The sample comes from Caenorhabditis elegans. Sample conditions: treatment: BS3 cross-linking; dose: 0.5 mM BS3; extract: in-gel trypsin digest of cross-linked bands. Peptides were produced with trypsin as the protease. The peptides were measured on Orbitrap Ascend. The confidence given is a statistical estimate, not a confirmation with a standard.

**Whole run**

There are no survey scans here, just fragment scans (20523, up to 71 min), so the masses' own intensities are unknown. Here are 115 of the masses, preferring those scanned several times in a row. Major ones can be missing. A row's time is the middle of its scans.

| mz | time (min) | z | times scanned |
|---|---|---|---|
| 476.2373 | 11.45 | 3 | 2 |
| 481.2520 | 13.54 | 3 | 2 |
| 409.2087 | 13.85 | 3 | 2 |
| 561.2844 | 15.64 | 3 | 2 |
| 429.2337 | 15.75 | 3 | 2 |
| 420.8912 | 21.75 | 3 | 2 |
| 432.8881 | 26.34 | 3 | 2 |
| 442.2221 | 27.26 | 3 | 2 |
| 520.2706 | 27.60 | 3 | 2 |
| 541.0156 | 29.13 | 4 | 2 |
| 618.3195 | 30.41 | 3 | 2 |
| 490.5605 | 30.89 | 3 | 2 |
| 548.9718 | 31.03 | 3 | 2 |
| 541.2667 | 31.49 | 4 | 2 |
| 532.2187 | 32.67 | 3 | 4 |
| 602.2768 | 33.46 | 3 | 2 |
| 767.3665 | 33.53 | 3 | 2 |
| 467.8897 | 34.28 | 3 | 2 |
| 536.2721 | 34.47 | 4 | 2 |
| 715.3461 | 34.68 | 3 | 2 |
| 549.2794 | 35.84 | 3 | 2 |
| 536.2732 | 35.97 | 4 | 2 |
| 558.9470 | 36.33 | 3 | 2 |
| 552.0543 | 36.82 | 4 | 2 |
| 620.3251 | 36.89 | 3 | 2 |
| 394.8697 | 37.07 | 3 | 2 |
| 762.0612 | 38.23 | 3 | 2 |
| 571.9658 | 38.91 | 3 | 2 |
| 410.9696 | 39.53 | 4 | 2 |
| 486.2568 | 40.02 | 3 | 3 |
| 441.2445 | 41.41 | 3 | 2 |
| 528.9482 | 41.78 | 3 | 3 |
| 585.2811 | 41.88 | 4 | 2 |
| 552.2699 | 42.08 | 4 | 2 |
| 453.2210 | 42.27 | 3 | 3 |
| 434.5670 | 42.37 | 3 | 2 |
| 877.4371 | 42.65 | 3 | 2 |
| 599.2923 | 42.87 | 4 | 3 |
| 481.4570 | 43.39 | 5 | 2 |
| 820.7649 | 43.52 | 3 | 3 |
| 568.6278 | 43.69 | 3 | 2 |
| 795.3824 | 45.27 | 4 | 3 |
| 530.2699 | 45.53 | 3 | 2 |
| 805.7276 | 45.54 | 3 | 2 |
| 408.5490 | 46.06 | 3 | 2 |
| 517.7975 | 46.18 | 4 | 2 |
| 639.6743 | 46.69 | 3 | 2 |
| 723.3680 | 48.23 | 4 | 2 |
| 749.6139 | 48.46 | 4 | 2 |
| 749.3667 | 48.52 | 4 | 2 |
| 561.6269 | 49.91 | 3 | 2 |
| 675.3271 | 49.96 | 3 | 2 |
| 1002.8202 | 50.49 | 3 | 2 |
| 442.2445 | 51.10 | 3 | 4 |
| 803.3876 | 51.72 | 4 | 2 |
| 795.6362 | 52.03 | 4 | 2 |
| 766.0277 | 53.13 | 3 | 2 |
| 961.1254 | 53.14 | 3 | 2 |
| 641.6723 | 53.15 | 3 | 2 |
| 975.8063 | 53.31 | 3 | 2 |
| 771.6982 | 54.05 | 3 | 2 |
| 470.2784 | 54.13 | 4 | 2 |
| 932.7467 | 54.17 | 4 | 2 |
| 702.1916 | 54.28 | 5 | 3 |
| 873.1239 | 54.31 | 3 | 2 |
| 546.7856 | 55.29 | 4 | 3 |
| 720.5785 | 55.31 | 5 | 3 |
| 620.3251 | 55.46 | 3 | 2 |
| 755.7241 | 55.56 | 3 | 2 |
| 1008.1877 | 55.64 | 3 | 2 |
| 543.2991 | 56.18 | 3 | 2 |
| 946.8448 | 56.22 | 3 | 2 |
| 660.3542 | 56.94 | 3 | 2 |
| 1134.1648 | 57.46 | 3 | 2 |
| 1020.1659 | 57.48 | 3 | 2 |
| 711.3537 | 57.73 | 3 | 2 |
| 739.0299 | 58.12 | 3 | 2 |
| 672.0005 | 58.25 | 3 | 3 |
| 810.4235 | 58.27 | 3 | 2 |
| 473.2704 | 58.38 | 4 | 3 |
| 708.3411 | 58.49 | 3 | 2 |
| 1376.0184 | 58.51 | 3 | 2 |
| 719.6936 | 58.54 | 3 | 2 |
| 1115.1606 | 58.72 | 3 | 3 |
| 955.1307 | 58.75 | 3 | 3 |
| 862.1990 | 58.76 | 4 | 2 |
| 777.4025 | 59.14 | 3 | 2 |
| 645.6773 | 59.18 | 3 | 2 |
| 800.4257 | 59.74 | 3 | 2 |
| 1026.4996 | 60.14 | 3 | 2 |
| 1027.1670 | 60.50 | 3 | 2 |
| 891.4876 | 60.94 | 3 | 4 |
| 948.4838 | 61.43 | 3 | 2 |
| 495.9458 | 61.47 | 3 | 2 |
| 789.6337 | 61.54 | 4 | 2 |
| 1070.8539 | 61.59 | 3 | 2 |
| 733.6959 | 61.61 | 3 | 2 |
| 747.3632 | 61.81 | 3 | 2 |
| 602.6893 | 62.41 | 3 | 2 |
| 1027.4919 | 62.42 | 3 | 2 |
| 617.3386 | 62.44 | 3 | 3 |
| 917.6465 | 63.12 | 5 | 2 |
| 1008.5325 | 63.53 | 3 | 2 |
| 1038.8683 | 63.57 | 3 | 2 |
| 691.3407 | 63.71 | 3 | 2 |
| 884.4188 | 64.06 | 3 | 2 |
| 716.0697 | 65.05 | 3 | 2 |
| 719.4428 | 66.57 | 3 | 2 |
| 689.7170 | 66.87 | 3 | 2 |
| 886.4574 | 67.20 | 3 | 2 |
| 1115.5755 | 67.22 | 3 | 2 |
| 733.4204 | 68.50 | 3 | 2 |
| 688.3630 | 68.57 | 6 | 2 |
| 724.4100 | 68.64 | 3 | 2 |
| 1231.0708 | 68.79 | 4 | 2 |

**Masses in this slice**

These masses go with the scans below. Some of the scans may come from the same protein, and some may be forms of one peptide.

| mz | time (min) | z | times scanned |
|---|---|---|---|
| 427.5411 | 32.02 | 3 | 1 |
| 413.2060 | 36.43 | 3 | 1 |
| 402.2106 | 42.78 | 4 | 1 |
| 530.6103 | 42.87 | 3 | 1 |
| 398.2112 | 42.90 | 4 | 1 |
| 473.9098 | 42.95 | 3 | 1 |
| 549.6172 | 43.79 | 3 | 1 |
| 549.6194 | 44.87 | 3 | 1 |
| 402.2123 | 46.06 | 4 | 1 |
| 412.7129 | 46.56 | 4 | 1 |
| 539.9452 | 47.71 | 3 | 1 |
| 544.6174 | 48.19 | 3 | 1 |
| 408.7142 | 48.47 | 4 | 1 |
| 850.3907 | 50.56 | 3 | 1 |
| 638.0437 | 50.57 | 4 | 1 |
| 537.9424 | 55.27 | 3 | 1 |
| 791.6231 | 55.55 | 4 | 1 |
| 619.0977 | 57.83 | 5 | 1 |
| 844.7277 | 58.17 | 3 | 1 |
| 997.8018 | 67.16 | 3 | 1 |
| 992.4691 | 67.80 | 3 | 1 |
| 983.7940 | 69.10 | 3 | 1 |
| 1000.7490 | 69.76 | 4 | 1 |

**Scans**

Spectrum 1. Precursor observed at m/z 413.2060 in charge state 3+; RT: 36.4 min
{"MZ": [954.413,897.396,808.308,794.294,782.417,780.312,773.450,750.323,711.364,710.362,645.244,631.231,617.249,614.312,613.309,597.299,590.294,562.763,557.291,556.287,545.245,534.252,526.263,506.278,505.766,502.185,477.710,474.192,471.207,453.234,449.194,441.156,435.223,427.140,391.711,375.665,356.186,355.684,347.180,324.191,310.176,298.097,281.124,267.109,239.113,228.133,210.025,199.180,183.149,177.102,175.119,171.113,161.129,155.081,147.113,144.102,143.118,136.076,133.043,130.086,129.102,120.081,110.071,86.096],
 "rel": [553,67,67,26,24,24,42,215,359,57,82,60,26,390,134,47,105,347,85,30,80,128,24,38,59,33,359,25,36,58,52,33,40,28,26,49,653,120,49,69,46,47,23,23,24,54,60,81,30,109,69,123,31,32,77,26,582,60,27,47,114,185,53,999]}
Possible peptides:
1. IGIGFC(+57.02)HE(+14.02)YK (good, 85%)
Protein: Chromosome condensation protein dpy-27 (dpy-27, P48996)
Fragment ions: 86.096 [Imm-L/I], 110.071 [Imm-H], 120.081 [Imm-F], 129.102 [y1-H2O], 130.086 [y1-NH3], 133.043 [Imm-C(cam)], 136.076 [Imm-Y], 143.118 [a2], 147.113 [y1], 171.113 [b2], 228.133 [internal-GIG], 281.124 [internal-HE(+14.02)], 298.097 [internal-C(+57.02)H], 310.176 [y2], 375.665 [y5^2], 435.223 [y3-H2O], 441.156 [internal-C(+57.02)HE(+14.02)], 453.234 [y3], 477.710 [y7^2], 502.185 [internal-GFC(+57.02)H], 534.252 [y8^2], 562.763 [y9^2], 590.294 [y4], 750.323 [y5], 897.396 [y6], 954.413 [y7]

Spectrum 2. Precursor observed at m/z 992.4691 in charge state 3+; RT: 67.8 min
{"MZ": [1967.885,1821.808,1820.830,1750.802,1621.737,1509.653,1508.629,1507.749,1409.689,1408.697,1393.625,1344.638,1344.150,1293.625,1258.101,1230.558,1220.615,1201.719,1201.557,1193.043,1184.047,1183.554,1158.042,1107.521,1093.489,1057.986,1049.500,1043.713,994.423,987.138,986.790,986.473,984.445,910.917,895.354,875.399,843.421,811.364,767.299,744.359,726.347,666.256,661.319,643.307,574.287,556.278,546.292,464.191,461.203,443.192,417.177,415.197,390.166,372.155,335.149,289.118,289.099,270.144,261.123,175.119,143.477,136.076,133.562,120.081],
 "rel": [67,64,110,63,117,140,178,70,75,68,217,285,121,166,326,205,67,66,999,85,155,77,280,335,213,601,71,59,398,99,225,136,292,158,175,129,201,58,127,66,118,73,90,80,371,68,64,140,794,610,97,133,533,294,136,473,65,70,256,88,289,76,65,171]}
Possible peptides:
1. (+26.02)-FDTAISTVFFAQLDYHVVQTSDEC(+57.02)R (good, 90%)
Protein: Chromosome condensation protein dpy-27 (dpy-27, P48996)
Fragment ions: 120.081 [Imm-F], 136.076 [Imm-Y], 175.119 [y1], 261.123 [a2], 289.118 [b2], 335.149 [y2], 372.155 [b3-H2O], 390.166 [b3], 443.192 [b4-H2O], 461.203 [b4], 464.191 [y3], 546.292 [a5], 556.278 [b5-H2O], 574.287 [b5], 643.307 [b6-H2O], 661.319 [b6], 666.256 [y5], 744.359 [b7-H2O], 767.299 [y6], 811.364 [y13^2], 843.421 [b8-H2O], 875.399 [y14^2], 895.354 [y7], 910.917 [y15^2], 984.445 [y16^2], 986.473 [parent-H2O^3], 986.790 [parent-NH3^3], 994.423 [y8], 1057.986 [y17^2], 1093.489 [y9], 1107.521 [y18^2], 1158.042 [y19^2], 1193.043 [y20-NH3^2], 1201.557 [y20^2], 1230.558 [y10], 1258.101 [y21^2], 1293.625 [y22^2], 1344.150 [y23^2], 1393.625 [y11], 1508.629 [y12], 1621.737 [y13], 1820.830 [y15], 1967.885 [y16]

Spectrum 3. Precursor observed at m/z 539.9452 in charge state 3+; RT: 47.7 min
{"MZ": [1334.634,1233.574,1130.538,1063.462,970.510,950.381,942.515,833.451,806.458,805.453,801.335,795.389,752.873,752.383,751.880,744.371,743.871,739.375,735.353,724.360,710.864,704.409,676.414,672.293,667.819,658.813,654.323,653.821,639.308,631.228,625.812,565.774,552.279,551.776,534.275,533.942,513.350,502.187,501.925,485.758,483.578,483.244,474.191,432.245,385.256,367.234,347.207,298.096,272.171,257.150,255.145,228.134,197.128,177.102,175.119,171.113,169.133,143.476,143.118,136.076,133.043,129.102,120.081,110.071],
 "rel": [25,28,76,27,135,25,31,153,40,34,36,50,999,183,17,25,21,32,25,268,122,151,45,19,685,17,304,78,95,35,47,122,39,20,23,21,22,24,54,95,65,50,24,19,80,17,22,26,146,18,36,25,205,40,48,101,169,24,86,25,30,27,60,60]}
Possible peptides: unidentified

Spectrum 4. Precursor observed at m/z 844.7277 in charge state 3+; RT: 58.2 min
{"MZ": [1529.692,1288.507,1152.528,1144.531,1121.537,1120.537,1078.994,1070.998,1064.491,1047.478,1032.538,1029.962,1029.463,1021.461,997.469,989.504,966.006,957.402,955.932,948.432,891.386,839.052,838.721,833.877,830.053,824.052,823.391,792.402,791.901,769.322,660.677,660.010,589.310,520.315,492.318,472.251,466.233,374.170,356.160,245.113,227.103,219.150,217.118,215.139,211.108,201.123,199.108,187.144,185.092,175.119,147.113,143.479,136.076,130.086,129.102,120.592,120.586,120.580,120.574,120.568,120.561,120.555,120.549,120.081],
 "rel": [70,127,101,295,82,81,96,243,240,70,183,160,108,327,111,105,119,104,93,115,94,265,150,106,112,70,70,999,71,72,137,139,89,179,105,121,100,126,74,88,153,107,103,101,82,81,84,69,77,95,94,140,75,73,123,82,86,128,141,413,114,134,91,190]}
Possible peptides:
1. (+26.02)-TTFVFLDH(+15.99)LKDTDTSGMDSTMK (tentative, 40%)
Protein: Chromosome condensation protein dpy-27 (dpy-27, P48996), if the peptide is right
Fragment ions: 120.081 [Imm-F], 129.102 [y1-H2O], 130.086 [y1-NH3], 147.113 [y1], 201.123 [a2], 211.108 [b2-H2O], 466.233 [y4], 769.322 [y7], 838.721 [parent-H2O^3], 839.052 [parent-NH3^3], 955.932 [y17^2], 957.402 [y9], 1029.463 [y18^2], 1029.962 [y18^2 iso1], 1078.994 [y19^2], 1152.528 [y20^2], 1288.507 [y12], 1529.692 [y14]

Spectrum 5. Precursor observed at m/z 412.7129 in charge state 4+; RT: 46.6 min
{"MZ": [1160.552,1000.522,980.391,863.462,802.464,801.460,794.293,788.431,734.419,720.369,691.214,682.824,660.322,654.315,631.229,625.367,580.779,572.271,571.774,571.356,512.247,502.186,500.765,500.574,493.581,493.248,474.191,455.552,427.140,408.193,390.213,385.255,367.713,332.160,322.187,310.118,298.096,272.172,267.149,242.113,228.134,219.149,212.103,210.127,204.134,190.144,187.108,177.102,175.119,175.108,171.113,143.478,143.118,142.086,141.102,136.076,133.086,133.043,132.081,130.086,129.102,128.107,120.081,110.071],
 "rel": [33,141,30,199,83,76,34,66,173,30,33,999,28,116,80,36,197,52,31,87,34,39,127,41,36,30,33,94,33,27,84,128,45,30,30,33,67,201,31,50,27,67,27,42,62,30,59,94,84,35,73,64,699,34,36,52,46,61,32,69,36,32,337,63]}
Against scan 1, the neutral mass is about 410.23 Da heavier. Shared peaks include that scan's b2. Moved by the same mass, divided by the ion's charge: scan 1's y3 to 863.462 (y6 here), y4 to 1000.522 (y7 here), y5 to 1160.552 (y8 here), y5^2 to 580.779 (y8^2 here), y7^2 to 682.824 (y10^2 here).
Possible peptides:
1. IGIGFC(+57.02)HEYK(+58.01)LPR (fair, 75%)
Protein: Chromosome condensation protein dpy-27 (dpy-27, P48996), if the peptide is right
Fragment ions: 110.071 [Imm-H], 120.081 [Imm-F], 133.043 [Imm-C(cam)], 136.076 [Imm-Y], 143.118 [a2], 171.113 [b2], 175.119 [y1], 228.134 [internal-GIG], 272.172 [y2], 298.096 [internal-C(+57.02)H], 367.713 [y5^2], 385.255 [y3], 427.140 [internal-C(+57.02)HE], 455.552 [y10^3], 493.248 [y11^3], 493.581 [y11^3 iso1], 500.765 [y7^2], 502.186 [internal-GFC(+57.02)H], 571.356 [y4], 571.774 [y8-H2O^2], 572.271 [y8-NH3^2], 580.779 [y8^2], 654.315 [y9^2], 682.824 [y10^2], 734.419 [y5], 863.462 [y6], 1000.522 [y7], 1160.552 [y8]

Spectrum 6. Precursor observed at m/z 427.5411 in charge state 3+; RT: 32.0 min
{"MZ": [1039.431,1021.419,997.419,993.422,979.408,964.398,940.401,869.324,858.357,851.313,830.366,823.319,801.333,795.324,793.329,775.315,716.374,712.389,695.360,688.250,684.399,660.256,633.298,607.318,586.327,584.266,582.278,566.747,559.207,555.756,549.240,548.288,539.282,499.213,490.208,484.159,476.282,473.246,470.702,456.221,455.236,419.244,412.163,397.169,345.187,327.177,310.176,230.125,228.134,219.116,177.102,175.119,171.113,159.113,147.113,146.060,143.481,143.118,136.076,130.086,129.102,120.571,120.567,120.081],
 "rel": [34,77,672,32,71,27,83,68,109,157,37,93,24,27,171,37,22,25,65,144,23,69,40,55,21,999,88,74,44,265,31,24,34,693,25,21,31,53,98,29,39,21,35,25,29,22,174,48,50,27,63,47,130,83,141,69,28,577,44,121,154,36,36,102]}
Compared with scan 1, the neutral mass is about 43.01 Da heavier. The peaks in common include scan 1's b2, y1 and y2. Moved by the same mass, divided by the ion's charge: that scan's y4 to 633.298, y5 to 793.329, y5^2 to 397.169, y6 to 940.401, y7 to 997.419.
Possible peptides:
1. IGIGFC(+57.02)H(+57.02)EYK (tentative, 50%)
2. IGIGFC(+57.02)HE(+57.02)YK (speculative, 20%)
The peaks do not settle the modification site.
Protein: Chromosome condensation protein dpy-27 (dpy-27, P48996), if the peptide is right
Fragment ions, taking the likeliest candidate: 120.081 [Imm-F], 129.102 [y1-H2O], 130.086 [y1-NH3], 136.076 [Imm-Y], 143.118 [a2], 147.113 [y1], 171.113 [b2], 228.134 [internal-GIG], 310.176 [y2], 397.169 [y5^2], 470.702 [y6^2], 484.159 [internal-C(+57.02)H(+57.02)E], 490.208 [y7-H2O^2], 499.213 [y7^2], 555.756 [y8^2], 559.207 [internal-GFC(+57.02)H(+57.02)], 584.266 [y9^2], 633.298 [y4], 775.315 [y5-H2O], 793.329 [y5], 940.401 [y6], 979.408 [y7-H2O], 997.419 [y7]

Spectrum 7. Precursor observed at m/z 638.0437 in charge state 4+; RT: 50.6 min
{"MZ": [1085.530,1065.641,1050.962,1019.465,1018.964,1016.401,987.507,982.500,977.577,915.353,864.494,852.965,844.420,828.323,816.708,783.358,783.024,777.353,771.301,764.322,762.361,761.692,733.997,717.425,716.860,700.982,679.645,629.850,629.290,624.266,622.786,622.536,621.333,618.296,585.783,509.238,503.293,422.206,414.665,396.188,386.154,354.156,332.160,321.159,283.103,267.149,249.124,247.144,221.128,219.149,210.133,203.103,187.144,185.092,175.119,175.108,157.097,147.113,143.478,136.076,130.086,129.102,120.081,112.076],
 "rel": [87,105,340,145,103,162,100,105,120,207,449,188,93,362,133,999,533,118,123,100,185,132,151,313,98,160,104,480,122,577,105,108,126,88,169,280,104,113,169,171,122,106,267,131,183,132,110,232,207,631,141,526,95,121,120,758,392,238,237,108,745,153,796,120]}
Possible peptides: unidentified

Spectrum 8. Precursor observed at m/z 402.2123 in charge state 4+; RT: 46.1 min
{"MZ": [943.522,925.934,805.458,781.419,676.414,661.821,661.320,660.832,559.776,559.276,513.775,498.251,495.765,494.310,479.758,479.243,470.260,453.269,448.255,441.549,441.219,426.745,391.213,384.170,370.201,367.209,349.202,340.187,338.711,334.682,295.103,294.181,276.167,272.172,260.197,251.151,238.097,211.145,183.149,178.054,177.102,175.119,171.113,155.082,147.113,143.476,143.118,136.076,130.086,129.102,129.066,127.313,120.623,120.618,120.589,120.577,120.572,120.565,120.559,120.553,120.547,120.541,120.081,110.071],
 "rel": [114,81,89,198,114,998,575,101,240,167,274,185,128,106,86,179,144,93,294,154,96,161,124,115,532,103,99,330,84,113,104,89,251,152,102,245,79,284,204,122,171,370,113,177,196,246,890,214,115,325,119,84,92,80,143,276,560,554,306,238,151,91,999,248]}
Compared with scan 1, this peptide measures about 368.22 Da heavier. Recurring here: that scan's b2. Moved by the same mass, divided by the ion's charge: that scan's y5^2 to 559.776 (y8^2 here), y7^2 to 661.821 (y10^2 here).
Possible peptides:
1. IGIGFC(+57.02)H(+15.99)EYKLPR (good, 90%)
Protein: Chromosome condensation protein dpy-27 (dpy-27, P48996)
Fragment ions: 110.071 [Imm-H], 120.081 [Imm-F], 136.076 [Imm-Y], 143.118 [a2], 171.113 [b2], 175.119 [y1], 272.172 [y2], 338.711 [y5^2], 441.549 [y10^3], 479.243 [y11^3], 479.758 [y7^2], 498.251 [y12^3], 559.776 [y8^2], 661.821 [y10^2], 676.414 [y5], 805.458 [y6]

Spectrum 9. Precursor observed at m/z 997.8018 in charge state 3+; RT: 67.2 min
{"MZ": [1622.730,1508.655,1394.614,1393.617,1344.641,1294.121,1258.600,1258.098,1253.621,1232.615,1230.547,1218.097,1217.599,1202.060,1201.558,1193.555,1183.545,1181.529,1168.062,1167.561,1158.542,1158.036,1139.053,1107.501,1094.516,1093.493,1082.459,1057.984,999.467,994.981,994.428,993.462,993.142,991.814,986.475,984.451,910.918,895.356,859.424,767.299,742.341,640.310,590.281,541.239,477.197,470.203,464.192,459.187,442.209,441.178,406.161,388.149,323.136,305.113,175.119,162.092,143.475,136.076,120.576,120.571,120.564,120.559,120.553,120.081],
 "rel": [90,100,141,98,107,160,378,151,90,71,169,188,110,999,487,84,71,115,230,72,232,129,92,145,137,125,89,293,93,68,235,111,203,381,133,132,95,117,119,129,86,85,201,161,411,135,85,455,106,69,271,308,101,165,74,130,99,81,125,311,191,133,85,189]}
Relative to scan 2, the neutral mass is about 16.00 Da heavier. Shared peaks include that scan's y11, y12, y15^2, y16^2, y17^2, y19^2, y20^2 and y21^2. Moved by the same mass: scan 2's b2 to 305.113, b3 to 406.161, b4 to 477.197, b5 to 590.281.
Possible peptides:
1. (+42.01)-FDTAISTVFFAQLDYHVVQTSDEC(+57.02)R (good, 90%)
Protein: Chromosome condensation protein dpy-27 (dpy-27, P48996)
Fragment ions: 120.081 [Imm-F], 136.076 [Imm-Y], 162.092 [a1], 175.119 [y1], 305.113 [b2], 388.149 [b3-H2O], 406.161 [b3], 459.187 [b4-H2O], 464.192 [y3], 477.197 [b4], 590.281 [b5], 767.299 [y6], 859.424 [b8-H2O], 895.356 [y7], 910.918 [y15^2], 984.451 [y16^2], 994.428 [y8], 1057.984 [y17^2], 1093.493 [y9], 1158.036 [y19^2], 1158.542 [y19^2 iso1], 1201.558 [y20^2], 1202.060 [y20^2 iso1], 1230.547 [y10], 1258.098 [y21^2], 1258.600 [y21^2 iso1], 1393.617 [y11], 1394.614 [y11 iso1], 1508.655 [y12]

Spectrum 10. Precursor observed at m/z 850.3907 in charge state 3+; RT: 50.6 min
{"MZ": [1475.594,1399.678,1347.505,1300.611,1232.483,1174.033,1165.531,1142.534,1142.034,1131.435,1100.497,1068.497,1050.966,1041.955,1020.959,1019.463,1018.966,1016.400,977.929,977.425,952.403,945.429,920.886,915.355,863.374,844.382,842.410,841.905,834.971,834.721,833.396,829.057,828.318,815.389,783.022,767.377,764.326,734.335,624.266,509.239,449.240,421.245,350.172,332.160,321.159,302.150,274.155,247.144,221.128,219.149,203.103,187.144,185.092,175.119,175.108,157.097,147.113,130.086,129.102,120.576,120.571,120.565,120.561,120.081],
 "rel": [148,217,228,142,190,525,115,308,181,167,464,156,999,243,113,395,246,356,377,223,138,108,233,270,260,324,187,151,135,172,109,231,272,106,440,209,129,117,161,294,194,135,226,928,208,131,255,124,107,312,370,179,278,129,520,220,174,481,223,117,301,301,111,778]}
Possible peptides: not identified

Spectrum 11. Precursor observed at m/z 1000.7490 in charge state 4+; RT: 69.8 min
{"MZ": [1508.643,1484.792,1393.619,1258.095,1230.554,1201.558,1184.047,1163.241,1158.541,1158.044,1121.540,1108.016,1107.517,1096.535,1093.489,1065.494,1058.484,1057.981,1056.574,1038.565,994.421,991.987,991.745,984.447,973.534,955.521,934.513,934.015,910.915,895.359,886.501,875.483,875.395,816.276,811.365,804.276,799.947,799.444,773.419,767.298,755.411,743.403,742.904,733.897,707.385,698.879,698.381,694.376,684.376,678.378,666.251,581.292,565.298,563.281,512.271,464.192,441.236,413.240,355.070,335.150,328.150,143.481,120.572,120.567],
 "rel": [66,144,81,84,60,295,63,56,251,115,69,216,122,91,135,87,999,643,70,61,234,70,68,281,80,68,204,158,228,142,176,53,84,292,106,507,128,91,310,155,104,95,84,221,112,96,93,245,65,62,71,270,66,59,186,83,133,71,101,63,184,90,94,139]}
Possible peptides: no confident match

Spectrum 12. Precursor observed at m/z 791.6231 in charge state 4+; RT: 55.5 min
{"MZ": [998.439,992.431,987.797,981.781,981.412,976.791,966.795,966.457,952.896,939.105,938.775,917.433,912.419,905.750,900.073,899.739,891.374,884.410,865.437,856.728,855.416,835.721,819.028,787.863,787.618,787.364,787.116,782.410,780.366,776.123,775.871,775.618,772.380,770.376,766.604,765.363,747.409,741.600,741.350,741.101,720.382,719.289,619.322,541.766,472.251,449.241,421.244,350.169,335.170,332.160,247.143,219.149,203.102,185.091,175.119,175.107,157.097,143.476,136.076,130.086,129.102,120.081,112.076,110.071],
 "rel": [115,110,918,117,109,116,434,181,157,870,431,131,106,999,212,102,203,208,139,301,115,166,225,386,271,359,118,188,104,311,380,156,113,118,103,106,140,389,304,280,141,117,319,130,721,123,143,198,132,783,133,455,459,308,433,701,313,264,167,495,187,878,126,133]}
Possible peptides: unassigned

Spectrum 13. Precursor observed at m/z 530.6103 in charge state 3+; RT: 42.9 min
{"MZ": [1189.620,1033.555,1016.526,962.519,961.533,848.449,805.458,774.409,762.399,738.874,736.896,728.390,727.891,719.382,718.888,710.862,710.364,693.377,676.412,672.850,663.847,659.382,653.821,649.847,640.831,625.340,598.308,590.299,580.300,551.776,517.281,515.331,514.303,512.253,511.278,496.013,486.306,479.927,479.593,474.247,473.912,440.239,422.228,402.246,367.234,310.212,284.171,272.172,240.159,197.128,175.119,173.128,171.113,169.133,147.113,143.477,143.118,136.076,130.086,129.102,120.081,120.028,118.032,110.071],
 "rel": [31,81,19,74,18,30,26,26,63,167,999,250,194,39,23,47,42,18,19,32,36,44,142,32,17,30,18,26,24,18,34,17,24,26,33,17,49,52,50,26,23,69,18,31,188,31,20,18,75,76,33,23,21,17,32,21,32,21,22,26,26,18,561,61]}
Against scan 8, the neutral mass is about 16.01 Da lighter. Recurring here: scan 8's b2, y1, y2, y5 and y6. Shifted by that mass, divided by the ion's charge: scan 8's y8^2 to 551.776, y10^2 to 653.821, y11^3 to 473.912.
Possible peptides:
1. IGIGFC(+57.02)HEYKLPR (good, 90%)
Protein: Chromosome condensation protein dpy-27 (dpy-27, P48996)
Fragment ions: 110.071 [Imm-H], 120.081 [Imm-F], 136.076 [Imm-Y], 143.118 [a2], 171.113 [b2], 175.119 [y1], 272.172 [y2], 473.912 [y11^3], 474.247 [y11^3 iso1], 551.776 [y8^2], 653.821 [y10^2], 659.382 [y5-NH3], 676.412 [y5], 710.364 [y11^2], 710.862 [y11^2 iso1], 738.874 [y12^2], 805.458 [y6]

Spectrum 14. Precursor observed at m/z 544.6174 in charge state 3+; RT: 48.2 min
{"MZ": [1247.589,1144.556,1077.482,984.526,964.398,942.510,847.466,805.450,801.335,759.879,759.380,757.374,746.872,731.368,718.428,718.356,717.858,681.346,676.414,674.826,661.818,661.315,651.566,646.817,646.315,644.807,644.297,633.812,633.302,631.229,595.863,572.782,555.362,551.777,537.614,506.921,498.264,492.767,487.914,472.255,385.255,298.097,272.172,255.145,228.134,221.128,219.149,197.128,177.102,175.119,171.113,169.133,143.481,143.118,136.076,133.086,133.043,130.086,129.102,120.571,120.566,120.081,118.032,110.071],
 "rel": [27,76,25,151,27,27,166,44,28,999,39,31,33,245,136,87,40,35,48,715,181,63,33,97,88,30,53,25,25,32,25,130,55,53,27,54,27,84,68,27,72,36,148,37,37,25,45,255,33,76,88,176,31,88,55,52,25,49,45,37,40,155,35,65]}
Against scan 13, this peptide measures about 42.02 Da heavier. The peaks in common include that scan's b2, y1 and y2. Shifted by that mass, divided by the ion's charge: scan 13's y5 to 718.428, y6 to 847.466, y8^2 to 572.782, y10^2 to 674.826, y11^2 to 731.368.
Possible peptides:
1. IGIGFC(+57.02)HEYK(+42.01)LPR (good, 90%)
Protein: Chromosome condensation protein dpy-27 (dpy-27, P48996)
Fragment ions: 110.071 [Imm-H], 120.081 [Imm-F], 133.043 [Imm-C(cam)], 136.076 [Imm-Y], 143.118 [a2], 171.113 [b2], 175.119 [y1], 228.134 [internal-GIG], 255.145 [y2-NH3], 272.172 [y2], 298.097 [internal-C(+57.02)H], 385.255 [y3], 487.914 [y11^3], 492.767 [y7^2], 506.921 [y12^3], 555.362 [y4], 572.782 [y8^2], 646.315 [y9^2], 646.817 [y9^2 iso1], 674.826 [y10^2], 718.428 [y5], 731.368 [y11^2], 759.879 [y12^2], 847.466 [y6], 984.526 [y7], 1077.482 [b9], 1144.556 [y8], 1247.589 [b10]

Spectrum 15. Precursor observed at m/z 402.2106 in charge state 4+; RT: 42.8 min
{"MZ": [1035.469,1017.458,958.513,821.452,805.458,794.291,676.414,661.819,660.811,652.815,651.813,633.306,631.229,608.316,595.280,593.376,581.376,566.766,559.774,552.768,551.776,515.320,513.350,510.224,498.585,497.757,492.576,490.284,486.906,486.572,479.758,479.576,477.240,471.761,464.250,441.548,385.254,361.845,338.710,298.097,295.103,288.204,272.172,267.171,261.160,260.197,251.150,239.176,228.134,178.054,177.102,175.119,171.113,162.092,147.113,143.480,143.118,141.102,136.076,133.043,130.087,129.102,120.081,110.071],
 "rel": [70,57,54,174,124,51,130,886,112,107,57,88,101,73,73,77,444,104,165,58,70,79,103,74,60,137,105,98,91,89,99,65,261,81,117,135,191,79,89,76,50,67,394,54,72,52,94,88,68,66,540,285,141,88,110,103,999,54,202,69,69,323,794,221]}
Same precursor as scan 8, but 3 min earlier. Recurring here: scan 8's y2, y5, y5^2, y6, y7^2, y8^2, y10^2 and y10^3.
Possible peptides:
1. IGIGFC(+57.02)H(+15.99)EYKLPR (fair, 75%)
Protein: Chromosome condensation protein dpy-27 (dpy-27, P48996), if the peptide is right
Fragment ions: 110.071 [Imm-H], 120.081 [Imm-F], 133.043 [Imm-C(cam)], 136.076 [Imm-Y], 143.118 [a2], 171.113 [b2], 175.119 [y1], 228.134 [internal-GIG], 272.172 [y2], 338.710 [y5^2], 385.254 [y3], 441.548 [y10^3], 479.758 [y7^2], 513.350 [y4], 559.774 [y8^2], 633.306 [y9^2], 652.815 [y10-H2O^2], 661.819 [y10^2], 676.414 [y5], 805.458 [y6], 958.513 [y7]

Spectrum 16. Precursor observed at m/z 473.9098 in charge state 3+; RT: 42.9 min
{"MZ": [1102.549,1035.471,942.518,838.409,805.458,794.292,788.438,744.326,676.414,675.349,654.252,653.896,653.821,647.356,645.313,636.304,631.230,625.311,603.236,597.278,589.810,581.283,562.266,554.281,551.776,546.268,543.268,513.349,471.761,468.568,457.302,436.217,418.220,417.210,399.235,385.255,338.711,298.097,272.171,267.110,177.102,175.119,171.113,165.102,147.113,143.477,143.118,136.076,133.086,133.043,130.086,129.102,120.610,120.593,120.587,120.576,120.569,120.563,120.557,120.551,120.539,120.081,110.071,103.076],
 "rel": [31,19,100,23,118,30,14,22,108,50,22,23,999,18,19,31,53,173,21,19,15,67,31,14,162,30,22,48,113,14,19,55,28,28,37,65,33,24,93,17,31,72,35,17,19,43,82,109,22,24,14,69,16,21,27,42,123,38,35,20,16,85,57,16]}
Against scan 13, this peptide measures about 170.10 Da lighter. The peaks in common include that scan's b2, y1, y2, y5, y6, y8^2 and y10^2. Moved by the same mass, divided by the ion's charge: scan 13's y11^2 to 625.311 (y9^2 here), y11^3 to 417.210 (y9^3 here).
Possible peptides:
1. IGFC(+57.02)HEYKLPR (firm, 99%)
Protein: Chromosome condensation protein dpy-27 (dpy-27, P48996)
Fragment ions: 110.071 [Imm-H], 120.081 [Imm-F], 133.043 [Imm-C(cam)], 136.076 [Imm-Y], 143.118 [a2], 171.113 [b2], 175.119 [y1], 267.110 [internal-HE], 272.171 [y2], 298.097 [internal-C(+57.02)H], 338.711 [y5^2], 385.255 [y3], 417.210 [y9^3], 436.217 [y10^3], 471.761 [y7^2], 513.349 [y4], 543.268 [y8-NH3^2], 551.776 [y8^2], 625.311 [y9^2], 645.313 [y10-NH3^2], 653.821 [y10^2], 676.414 [y5], 805.458 [y6], 942.518 [y7], 1035.471 [b8], 1102.549 [y8]

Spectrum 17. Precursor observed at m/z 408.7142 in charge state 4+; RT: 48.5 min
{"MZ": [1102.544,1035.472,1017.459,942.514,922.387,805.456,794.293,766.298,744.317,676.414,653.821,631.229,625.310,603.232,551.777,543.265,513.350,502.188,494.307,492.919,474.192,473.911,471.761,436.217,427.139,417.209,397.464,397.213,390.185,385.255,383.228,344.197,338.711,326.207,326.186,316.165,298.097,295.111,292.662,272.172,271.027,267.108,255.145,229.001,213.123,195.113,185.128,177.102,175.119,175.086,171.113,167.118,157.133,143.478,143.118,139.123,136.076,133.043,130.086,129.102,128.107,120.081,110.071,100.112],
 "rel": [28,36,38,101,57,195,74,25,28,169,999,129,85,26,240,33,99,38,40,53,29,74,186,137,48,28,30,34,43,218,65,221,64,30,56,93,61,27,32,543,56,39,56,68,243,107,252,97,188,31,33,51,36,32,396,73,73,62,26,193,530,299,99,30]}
The same neutral mass as scan 14, in a different charge state and at about the same time. A modification may sit on another residue here, which would move the fragments between the two sites. Recurring here: scan 14's y1, y2 and y3.
Possible peptides:
1. (+42.01)-IGIGFC(+57.02)HEYKLPR (fair, 80%)
Protein: Chromosome condensation protein dpy-27 (dpy-27, P48996), if the peptide is right
Fragment ions: 110.071 [Imm-H], 120.081 [Imm-F], 128.107 [a1], 133.043 [Imm-C(cam)], 136.076 [Imm-Y], 143.118 [internal-GI-CO], 171.113 [internal-GI], 175.119 [y1], 185.128 [a2], 195.113 [b2-H2O], 213.123 [b2], 255.145 [y2-NH3], 267.108 [internal-HE], 272.172 [y2], 298.097 [internal-C(+57.02)H], 326.207 [b3], 338.711 [y5^2], 383.228 [b4], 385.255 [y3], 417.209 [y9^3], 427.139 [internal-C(+57.02)HE], 436.217 [y10^3], 471.761 [y7^2], 473.911 [y11^3], 492.919 [y12^3], 502.188 [internal-GFC(+57.02)H], 513.350 [y4], 543.265 [y8-NH3^2], 551.777 [y8^2], 625.310 [y9^2], 653.821 [y10^2], 676.414 [y5], 805.456 [y6], 942.514 [y7], 1102.544 [y8]

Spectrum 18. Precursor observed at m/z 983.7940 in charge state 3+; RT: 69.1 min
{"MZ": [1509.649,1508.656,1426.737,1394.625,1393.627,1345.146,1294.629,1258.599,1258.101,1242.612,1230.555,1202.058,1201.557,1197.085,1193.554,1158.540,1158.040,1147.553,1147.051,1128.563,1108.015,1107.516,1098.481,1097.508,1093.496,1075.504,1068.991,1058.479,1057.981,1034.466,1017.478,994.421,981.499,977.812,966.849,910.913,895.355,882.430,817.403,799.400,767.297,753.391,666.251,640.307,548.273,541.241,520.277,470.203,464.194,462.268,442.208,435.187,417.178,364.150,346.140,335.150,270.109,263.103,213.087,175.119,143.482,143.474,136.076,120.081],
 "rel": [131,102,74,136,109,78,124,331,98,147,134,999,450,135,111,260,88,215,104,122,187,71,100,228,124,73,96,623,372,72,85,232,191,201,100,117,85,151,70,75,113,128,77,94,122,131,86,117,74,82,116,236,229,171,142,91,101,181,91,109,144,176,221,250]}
Against scan 2, this peptide measures about 26.03 Da lighter. The peaks in common include scan 2's y11, y12, y15^2, y17^2, y18^2, y19^2, y20^2 and y21^2. Moved by the same mass: scan 2's b3 to 364.150, b4 to 435.187, b5 to 548.273.
Possible peptides:
1. FDTAISTVFFAQLDYHVVQTSDEC(+57.02)R (firm, 99%)
Protein: Chromosome condensation protein dpy-27 (dpy-27, P48996)
Fragment ions: 120.081 [Imm-F], 136.076 [Imm-Y], 175.119 [y1], 263.103 [b2], 335.150 [y2], 346.140 [b3-H2O], 364.150 [b3], 417.178 [b4-H2O], 435.187 [b4], 464.194 [y3], 520.277 [a5], 548.273 [b5], 666.251 [y5], 767.297 [y6], 817.403 [b8-H2O], 895.355 [y7], 910.913 [y15^2], 994.421 [y8], 1057.981 [y17^2], 1058.479 [y17^2 iso1], 1093.496 [y9], 1107.516 [y18^2], 1158.040 [y19^2], 1201.557 [y20^2], 1202.058 [y20^2 iso1], 1230.555 [y10], 1258.101 [y21^2], 1393.627 [y11], 1394.625 [y11 iso1], 1508.656 [y12], 1509.649 [y12 iso1]

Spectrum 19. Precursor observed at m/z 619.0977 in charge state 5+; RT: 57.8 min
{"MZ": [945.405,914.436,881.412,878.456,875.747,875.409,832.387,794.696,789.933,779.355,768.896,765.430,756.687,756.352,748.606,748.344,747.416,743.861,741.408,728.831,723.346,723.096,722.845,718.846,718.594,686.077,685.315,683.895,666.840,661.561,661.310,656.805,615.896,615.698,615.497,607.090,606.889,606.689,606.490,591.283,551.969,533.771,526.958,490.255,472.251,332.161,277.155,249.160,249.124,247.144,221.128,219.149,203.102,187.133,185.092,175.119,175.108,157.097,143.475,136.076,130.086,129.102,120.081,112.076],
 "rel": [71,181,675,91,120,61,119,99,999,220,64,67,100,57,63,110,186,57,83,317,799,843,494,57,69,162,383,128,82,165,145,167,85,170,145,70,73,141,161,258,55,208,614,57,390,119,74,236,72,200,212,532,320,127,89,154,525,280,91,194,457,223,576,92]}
Possible peptides:
1. TTFVFLDHLKDTDTSGMDSTMKFPAER selected as M+1 (firm, 99%)
Protein: Chromosome condensation protein dpy-27 (dpy-27, P48996)
Fragment ions: 120.081 [Imm-F], 175.108 [a2], 175.119 [y1], 185.092 [b2-H2O], 203.102 [b2], 332.161 [b3-H2O], 472.251 [y4], 490.255 [y8^2], 533.771 [y9^2], 591.283 [y10^2], 615.497 [parent-NH3^5], 615.698 [parent-NH3^5 iso1], 615.896 [parent-NH3^5 iso2], 656.805 [y11^2], 685.315 [y12^2], 728.831 [y13^2], 747.416 [y6], 756.352 [y20^3], 756.687 [y20^3 iso1], 779.355 [y14^2], 794.696 [y21^3], 832.387 [y22^3], 878.456 [y7], 881.412 [y23^3], 914.436 [y24^3]

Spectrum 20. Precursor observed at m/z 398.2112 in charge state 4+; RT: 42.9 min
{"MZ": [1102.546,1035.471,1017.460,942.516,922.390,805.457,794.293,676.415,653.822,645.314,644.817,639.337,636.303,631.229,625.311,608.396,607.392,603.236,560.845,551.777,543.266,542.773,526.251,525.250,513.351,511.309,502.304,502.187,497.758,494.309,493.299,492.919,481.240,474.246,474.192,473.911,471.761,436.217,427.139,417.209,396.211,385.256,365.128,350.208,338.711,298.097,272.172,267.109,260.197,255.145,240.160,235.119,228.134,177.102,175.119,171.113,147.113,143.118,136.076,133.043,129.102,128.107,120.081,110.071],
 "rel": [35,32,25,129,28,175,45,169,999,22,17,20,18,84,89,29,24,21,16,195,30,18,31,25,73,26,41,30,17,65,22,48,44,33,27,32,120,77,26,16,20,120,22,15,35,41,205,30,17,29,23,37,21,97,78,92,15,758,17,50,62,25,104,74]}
Same neutral mass as scan 13, in a different charge state and at about the same time. The peaks in common include that scan's b2, y1, y2, y5, y6, y8^2, y10^2 and y11^3.
Possible peptides:
1. IGIGFC(+57.02)HEYKLPR (firm, 99%)
Protein: Chromosome condensation protein dpy-27 (dpy-27, P48996)
Fragment ions: 110.071 [Imm-H], 120.081 [Imm-F], 133.043 [Imm-C(cam)], 136.076 [Imm-Y], 143.118 [a2], 171.113 [b2], 175.119 [y1], 228.134 [internal-GIG], 255.145 [y2-NH3], 267.109 [internal-HE], 272.172 [y2], 298.097 [internal-C(+57.02)H], 338.711 [y5^2], 365.128 [internal-GFC(+57.02)], 385.256 [y3], 417.209 [y9^3], 427.139 [internal-C(+57.02)HE], 436.217 [y10^3], 471.761 [y7^2], 473.911 [y11^3], 474.246 [y11^3 iso1], 492.919 [y12^3], 502.187 [internal-GFC(+57.02)H], 502.304 [internal-YKLP], 513.351 [y4], 542.773 [y8-H2O^2], 543.266 [y8-NH3^2], 551.777 [y8^2], 625.311 [y9^2], 644.817 [y10-H2O^2], 645.314 [y10-NH3^2], 653.822 [y10^2], 676.415 [y5], 805.457 [y6], 942.516 [y7], 1102.546 [y8]

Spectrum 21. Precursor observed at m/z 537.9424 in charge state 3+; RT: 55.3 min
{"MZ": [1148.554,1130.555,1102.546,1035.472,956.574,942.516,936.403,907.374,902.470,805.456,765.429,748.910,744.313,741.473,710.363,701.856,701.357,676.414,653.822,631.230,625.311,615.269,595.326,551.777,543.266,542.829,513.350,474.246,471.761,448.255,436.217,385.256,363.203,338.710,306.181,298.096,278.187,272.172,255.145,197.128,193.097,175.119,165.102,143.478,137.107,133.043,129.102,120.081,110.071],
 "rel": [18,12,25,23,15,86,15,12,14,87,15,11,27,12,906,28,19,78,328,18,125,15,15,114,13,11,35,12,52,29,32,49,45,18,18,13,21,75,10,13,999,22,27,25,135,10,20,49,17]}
Possible peptides: no peptide assigned

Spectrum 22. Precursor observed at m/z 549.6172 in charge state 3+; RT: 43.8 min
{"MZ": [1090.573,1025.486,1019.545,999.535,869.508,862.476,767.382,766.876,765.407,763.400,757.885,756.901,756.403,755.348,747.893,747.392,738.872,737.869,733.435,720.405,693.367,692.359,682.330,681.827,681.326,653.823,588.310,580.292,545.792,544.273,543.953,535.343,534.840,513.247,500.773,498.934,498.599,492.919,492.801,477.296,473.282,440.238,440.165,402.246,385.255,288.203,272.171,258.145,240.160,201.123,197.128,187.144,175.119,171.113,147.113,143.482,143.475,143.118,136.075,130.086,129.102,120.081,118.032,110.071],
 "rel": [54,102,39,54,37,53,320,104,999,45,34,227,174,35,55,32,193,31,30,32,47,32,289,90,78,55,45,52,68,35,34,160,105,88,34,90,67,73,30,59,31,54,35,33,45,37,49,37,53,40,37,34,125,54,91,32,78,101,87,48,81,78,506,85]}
Possible peptides:
1. IGIGFC(+57.02)HEYK(+57.02)LPR (tentative, 40%)
Protein: Chromosome condensation protein dpy-27 (dpy-27, P48996), if the peptide is right
Fragment ions: 110.071 [Imm-H], 120.081 [Imm-F], 136.075 [Imm-Y], 143.118 [a2], 171.113 [b2], 175.119 [y1], 272.171 [y2], 385.255 [y3], 492.919 [y11^3], 580.292 [y8^2], 653.823 [y9^2], 682.330 [y10^2], 733.435 [y5], 738.872 [y11^2], 767.382 [y12^2], 862.476 [y6], 999.535 [y7]

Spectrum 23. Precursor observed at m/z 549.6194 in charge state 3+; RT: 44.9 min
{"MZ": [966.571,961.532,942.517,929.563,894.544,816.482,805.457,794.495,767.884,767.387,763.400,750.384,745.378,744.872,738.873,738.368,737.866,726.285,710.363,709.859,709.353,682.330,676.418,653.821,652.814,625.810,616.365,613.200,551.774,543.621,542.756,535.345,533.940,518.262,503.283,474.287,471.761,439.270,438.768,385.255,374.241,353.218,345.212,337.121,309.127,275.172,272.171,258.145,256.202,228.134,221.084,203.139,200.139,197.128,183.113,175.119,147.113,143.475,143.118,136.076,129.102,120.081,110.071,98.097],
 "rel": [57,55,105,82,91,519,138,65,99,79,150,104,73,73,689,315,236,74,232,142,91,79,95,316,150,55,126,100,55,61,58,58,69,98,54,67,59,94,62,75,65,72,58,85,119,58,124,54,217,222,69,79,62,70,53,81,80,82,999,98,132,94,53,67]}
Compared with scan 20, the neutral mass is about 57.02 Da heavier. Recurring here: that scan's y2, y3, y5, y6, y7, y7^2, y8^2 and y10^2. Moved by the same mass: that scan's b2 to 228.134.
Possible peptides:
1. (+57.02)-IGIGFC(+57.02)HEYKLPR (fair, 70%)
Protein: Chromosome condensation protein dpy-27 (dpy-27, P48996), if the peptide is right
Fragment ions: 110.071 [Imm-H], 120.081 [Imm-F], 136.076 [Imm-Y], 143.118 [a1], 175.119 [y1], 200.139 [a2], 228.134 [b2], 272.171 [y2], 385.255 [y3], 471.761 [y7^2], 543.621 [parent-H2O^3], 551.774 [y8^2], 653.821 [y10^2], 676.418 [y5], 710.363 [y11^2], 738.873 [y12^2], 805.457 [y6], 942.517 [y7]

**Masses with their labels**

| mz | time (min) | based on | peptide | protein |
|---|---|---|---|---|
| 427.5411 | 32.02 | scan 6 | IGIGFC(+57.02)H(+57.02)EYK (uncertain) | dpy-27, if the peptide is right |
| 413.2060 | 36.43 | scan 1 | IGIGFC(+57.02)HE(+14.02)YK | dpy-27 |
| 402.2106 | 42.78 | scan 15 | IGIGFC(+57.02)H(+15.99)EYKLPR (uncertain) | dpy-27, if the peptide is right |
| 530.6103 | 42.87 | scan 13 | IGIGFC(+57.02)HEYKLPR | dpy-27 |
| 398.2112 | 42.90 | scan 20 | IGIGFC(+57.02)HEYKLPR | dpy-27 |
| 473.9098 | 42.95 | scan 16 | IGFC(+57.02)HEYKLPR | dpy-27 |
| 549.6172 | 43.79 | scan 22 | IGIGFC(+57.02)HEYK(+57.02)LPR (only a guess) | dpy-27, if the peptide is right |
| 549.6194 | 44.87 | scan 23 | (+57.02)-IGIGFC(+57.02)HEYKLPR (uncertain) | dpy-27, if the peptide is right |
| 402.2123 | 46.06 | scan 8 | IGIGFC(+57.02)H(+15.99)EYKLPR | dpy-27 |
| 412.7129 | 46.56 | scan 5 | IGIGFC(+57.02)HEYK(+58.01)LPR (uncertain) | dpy-27, if the peptide is right |
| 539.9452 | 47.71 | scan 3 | no label | - |
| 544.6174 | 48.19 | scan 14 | IGIGFC(+57.02)HEYK(+42.01)LPR | dpy-27 |
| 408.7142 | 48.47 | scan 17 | (+42.01)-IGIGFC(+57.02)HEYKLPR (uncertain) | dpy-27, if the peptide is right |
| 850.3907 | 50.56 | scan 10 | no label | - |
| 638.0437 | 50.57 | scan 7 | no label | - |
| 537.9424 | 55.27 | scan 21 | no label | - |
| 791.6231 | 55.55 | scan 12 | no label | - |
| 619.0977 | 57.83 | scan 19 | TTFVFLDHLKDTDTSGMDSTMKFPAER selected as M+1 | dpy-27 |
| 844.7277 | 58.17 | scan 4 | (+26.02)-TTFVFLDH(+15.99)LKDTDTSGMDSTMK (only a guess) | dpy-27, if the peptide is right |
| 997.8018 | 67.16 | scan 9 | (+42.01)-FDTAISTVFFAQLDYHVVQTSDEC(+57.02)R | dpy-27 |
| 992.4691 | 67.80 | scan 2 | (+26.02)-FDTAISTVFFAQLDYHVVQTSDEC(+57.02)R | dpy-27 |
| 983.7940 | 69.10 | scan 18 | FDTAISTVFFAQLDYHVVQTSDEC(+57.02)R | dpy-27 |
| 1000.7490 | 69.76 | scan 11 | no label | - |

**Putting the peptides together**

- Scans 1, 2, 8, 9, 13, 14, 16, 18, 19 and 20: 5 peptides of Chromosome condensation protein dpy-27 (dpy-27, P48996). These scans cover residues 637-701 of its 1469 residues. Scans 4, 5, 6, 15, 17, 22 and 23 may belong here too.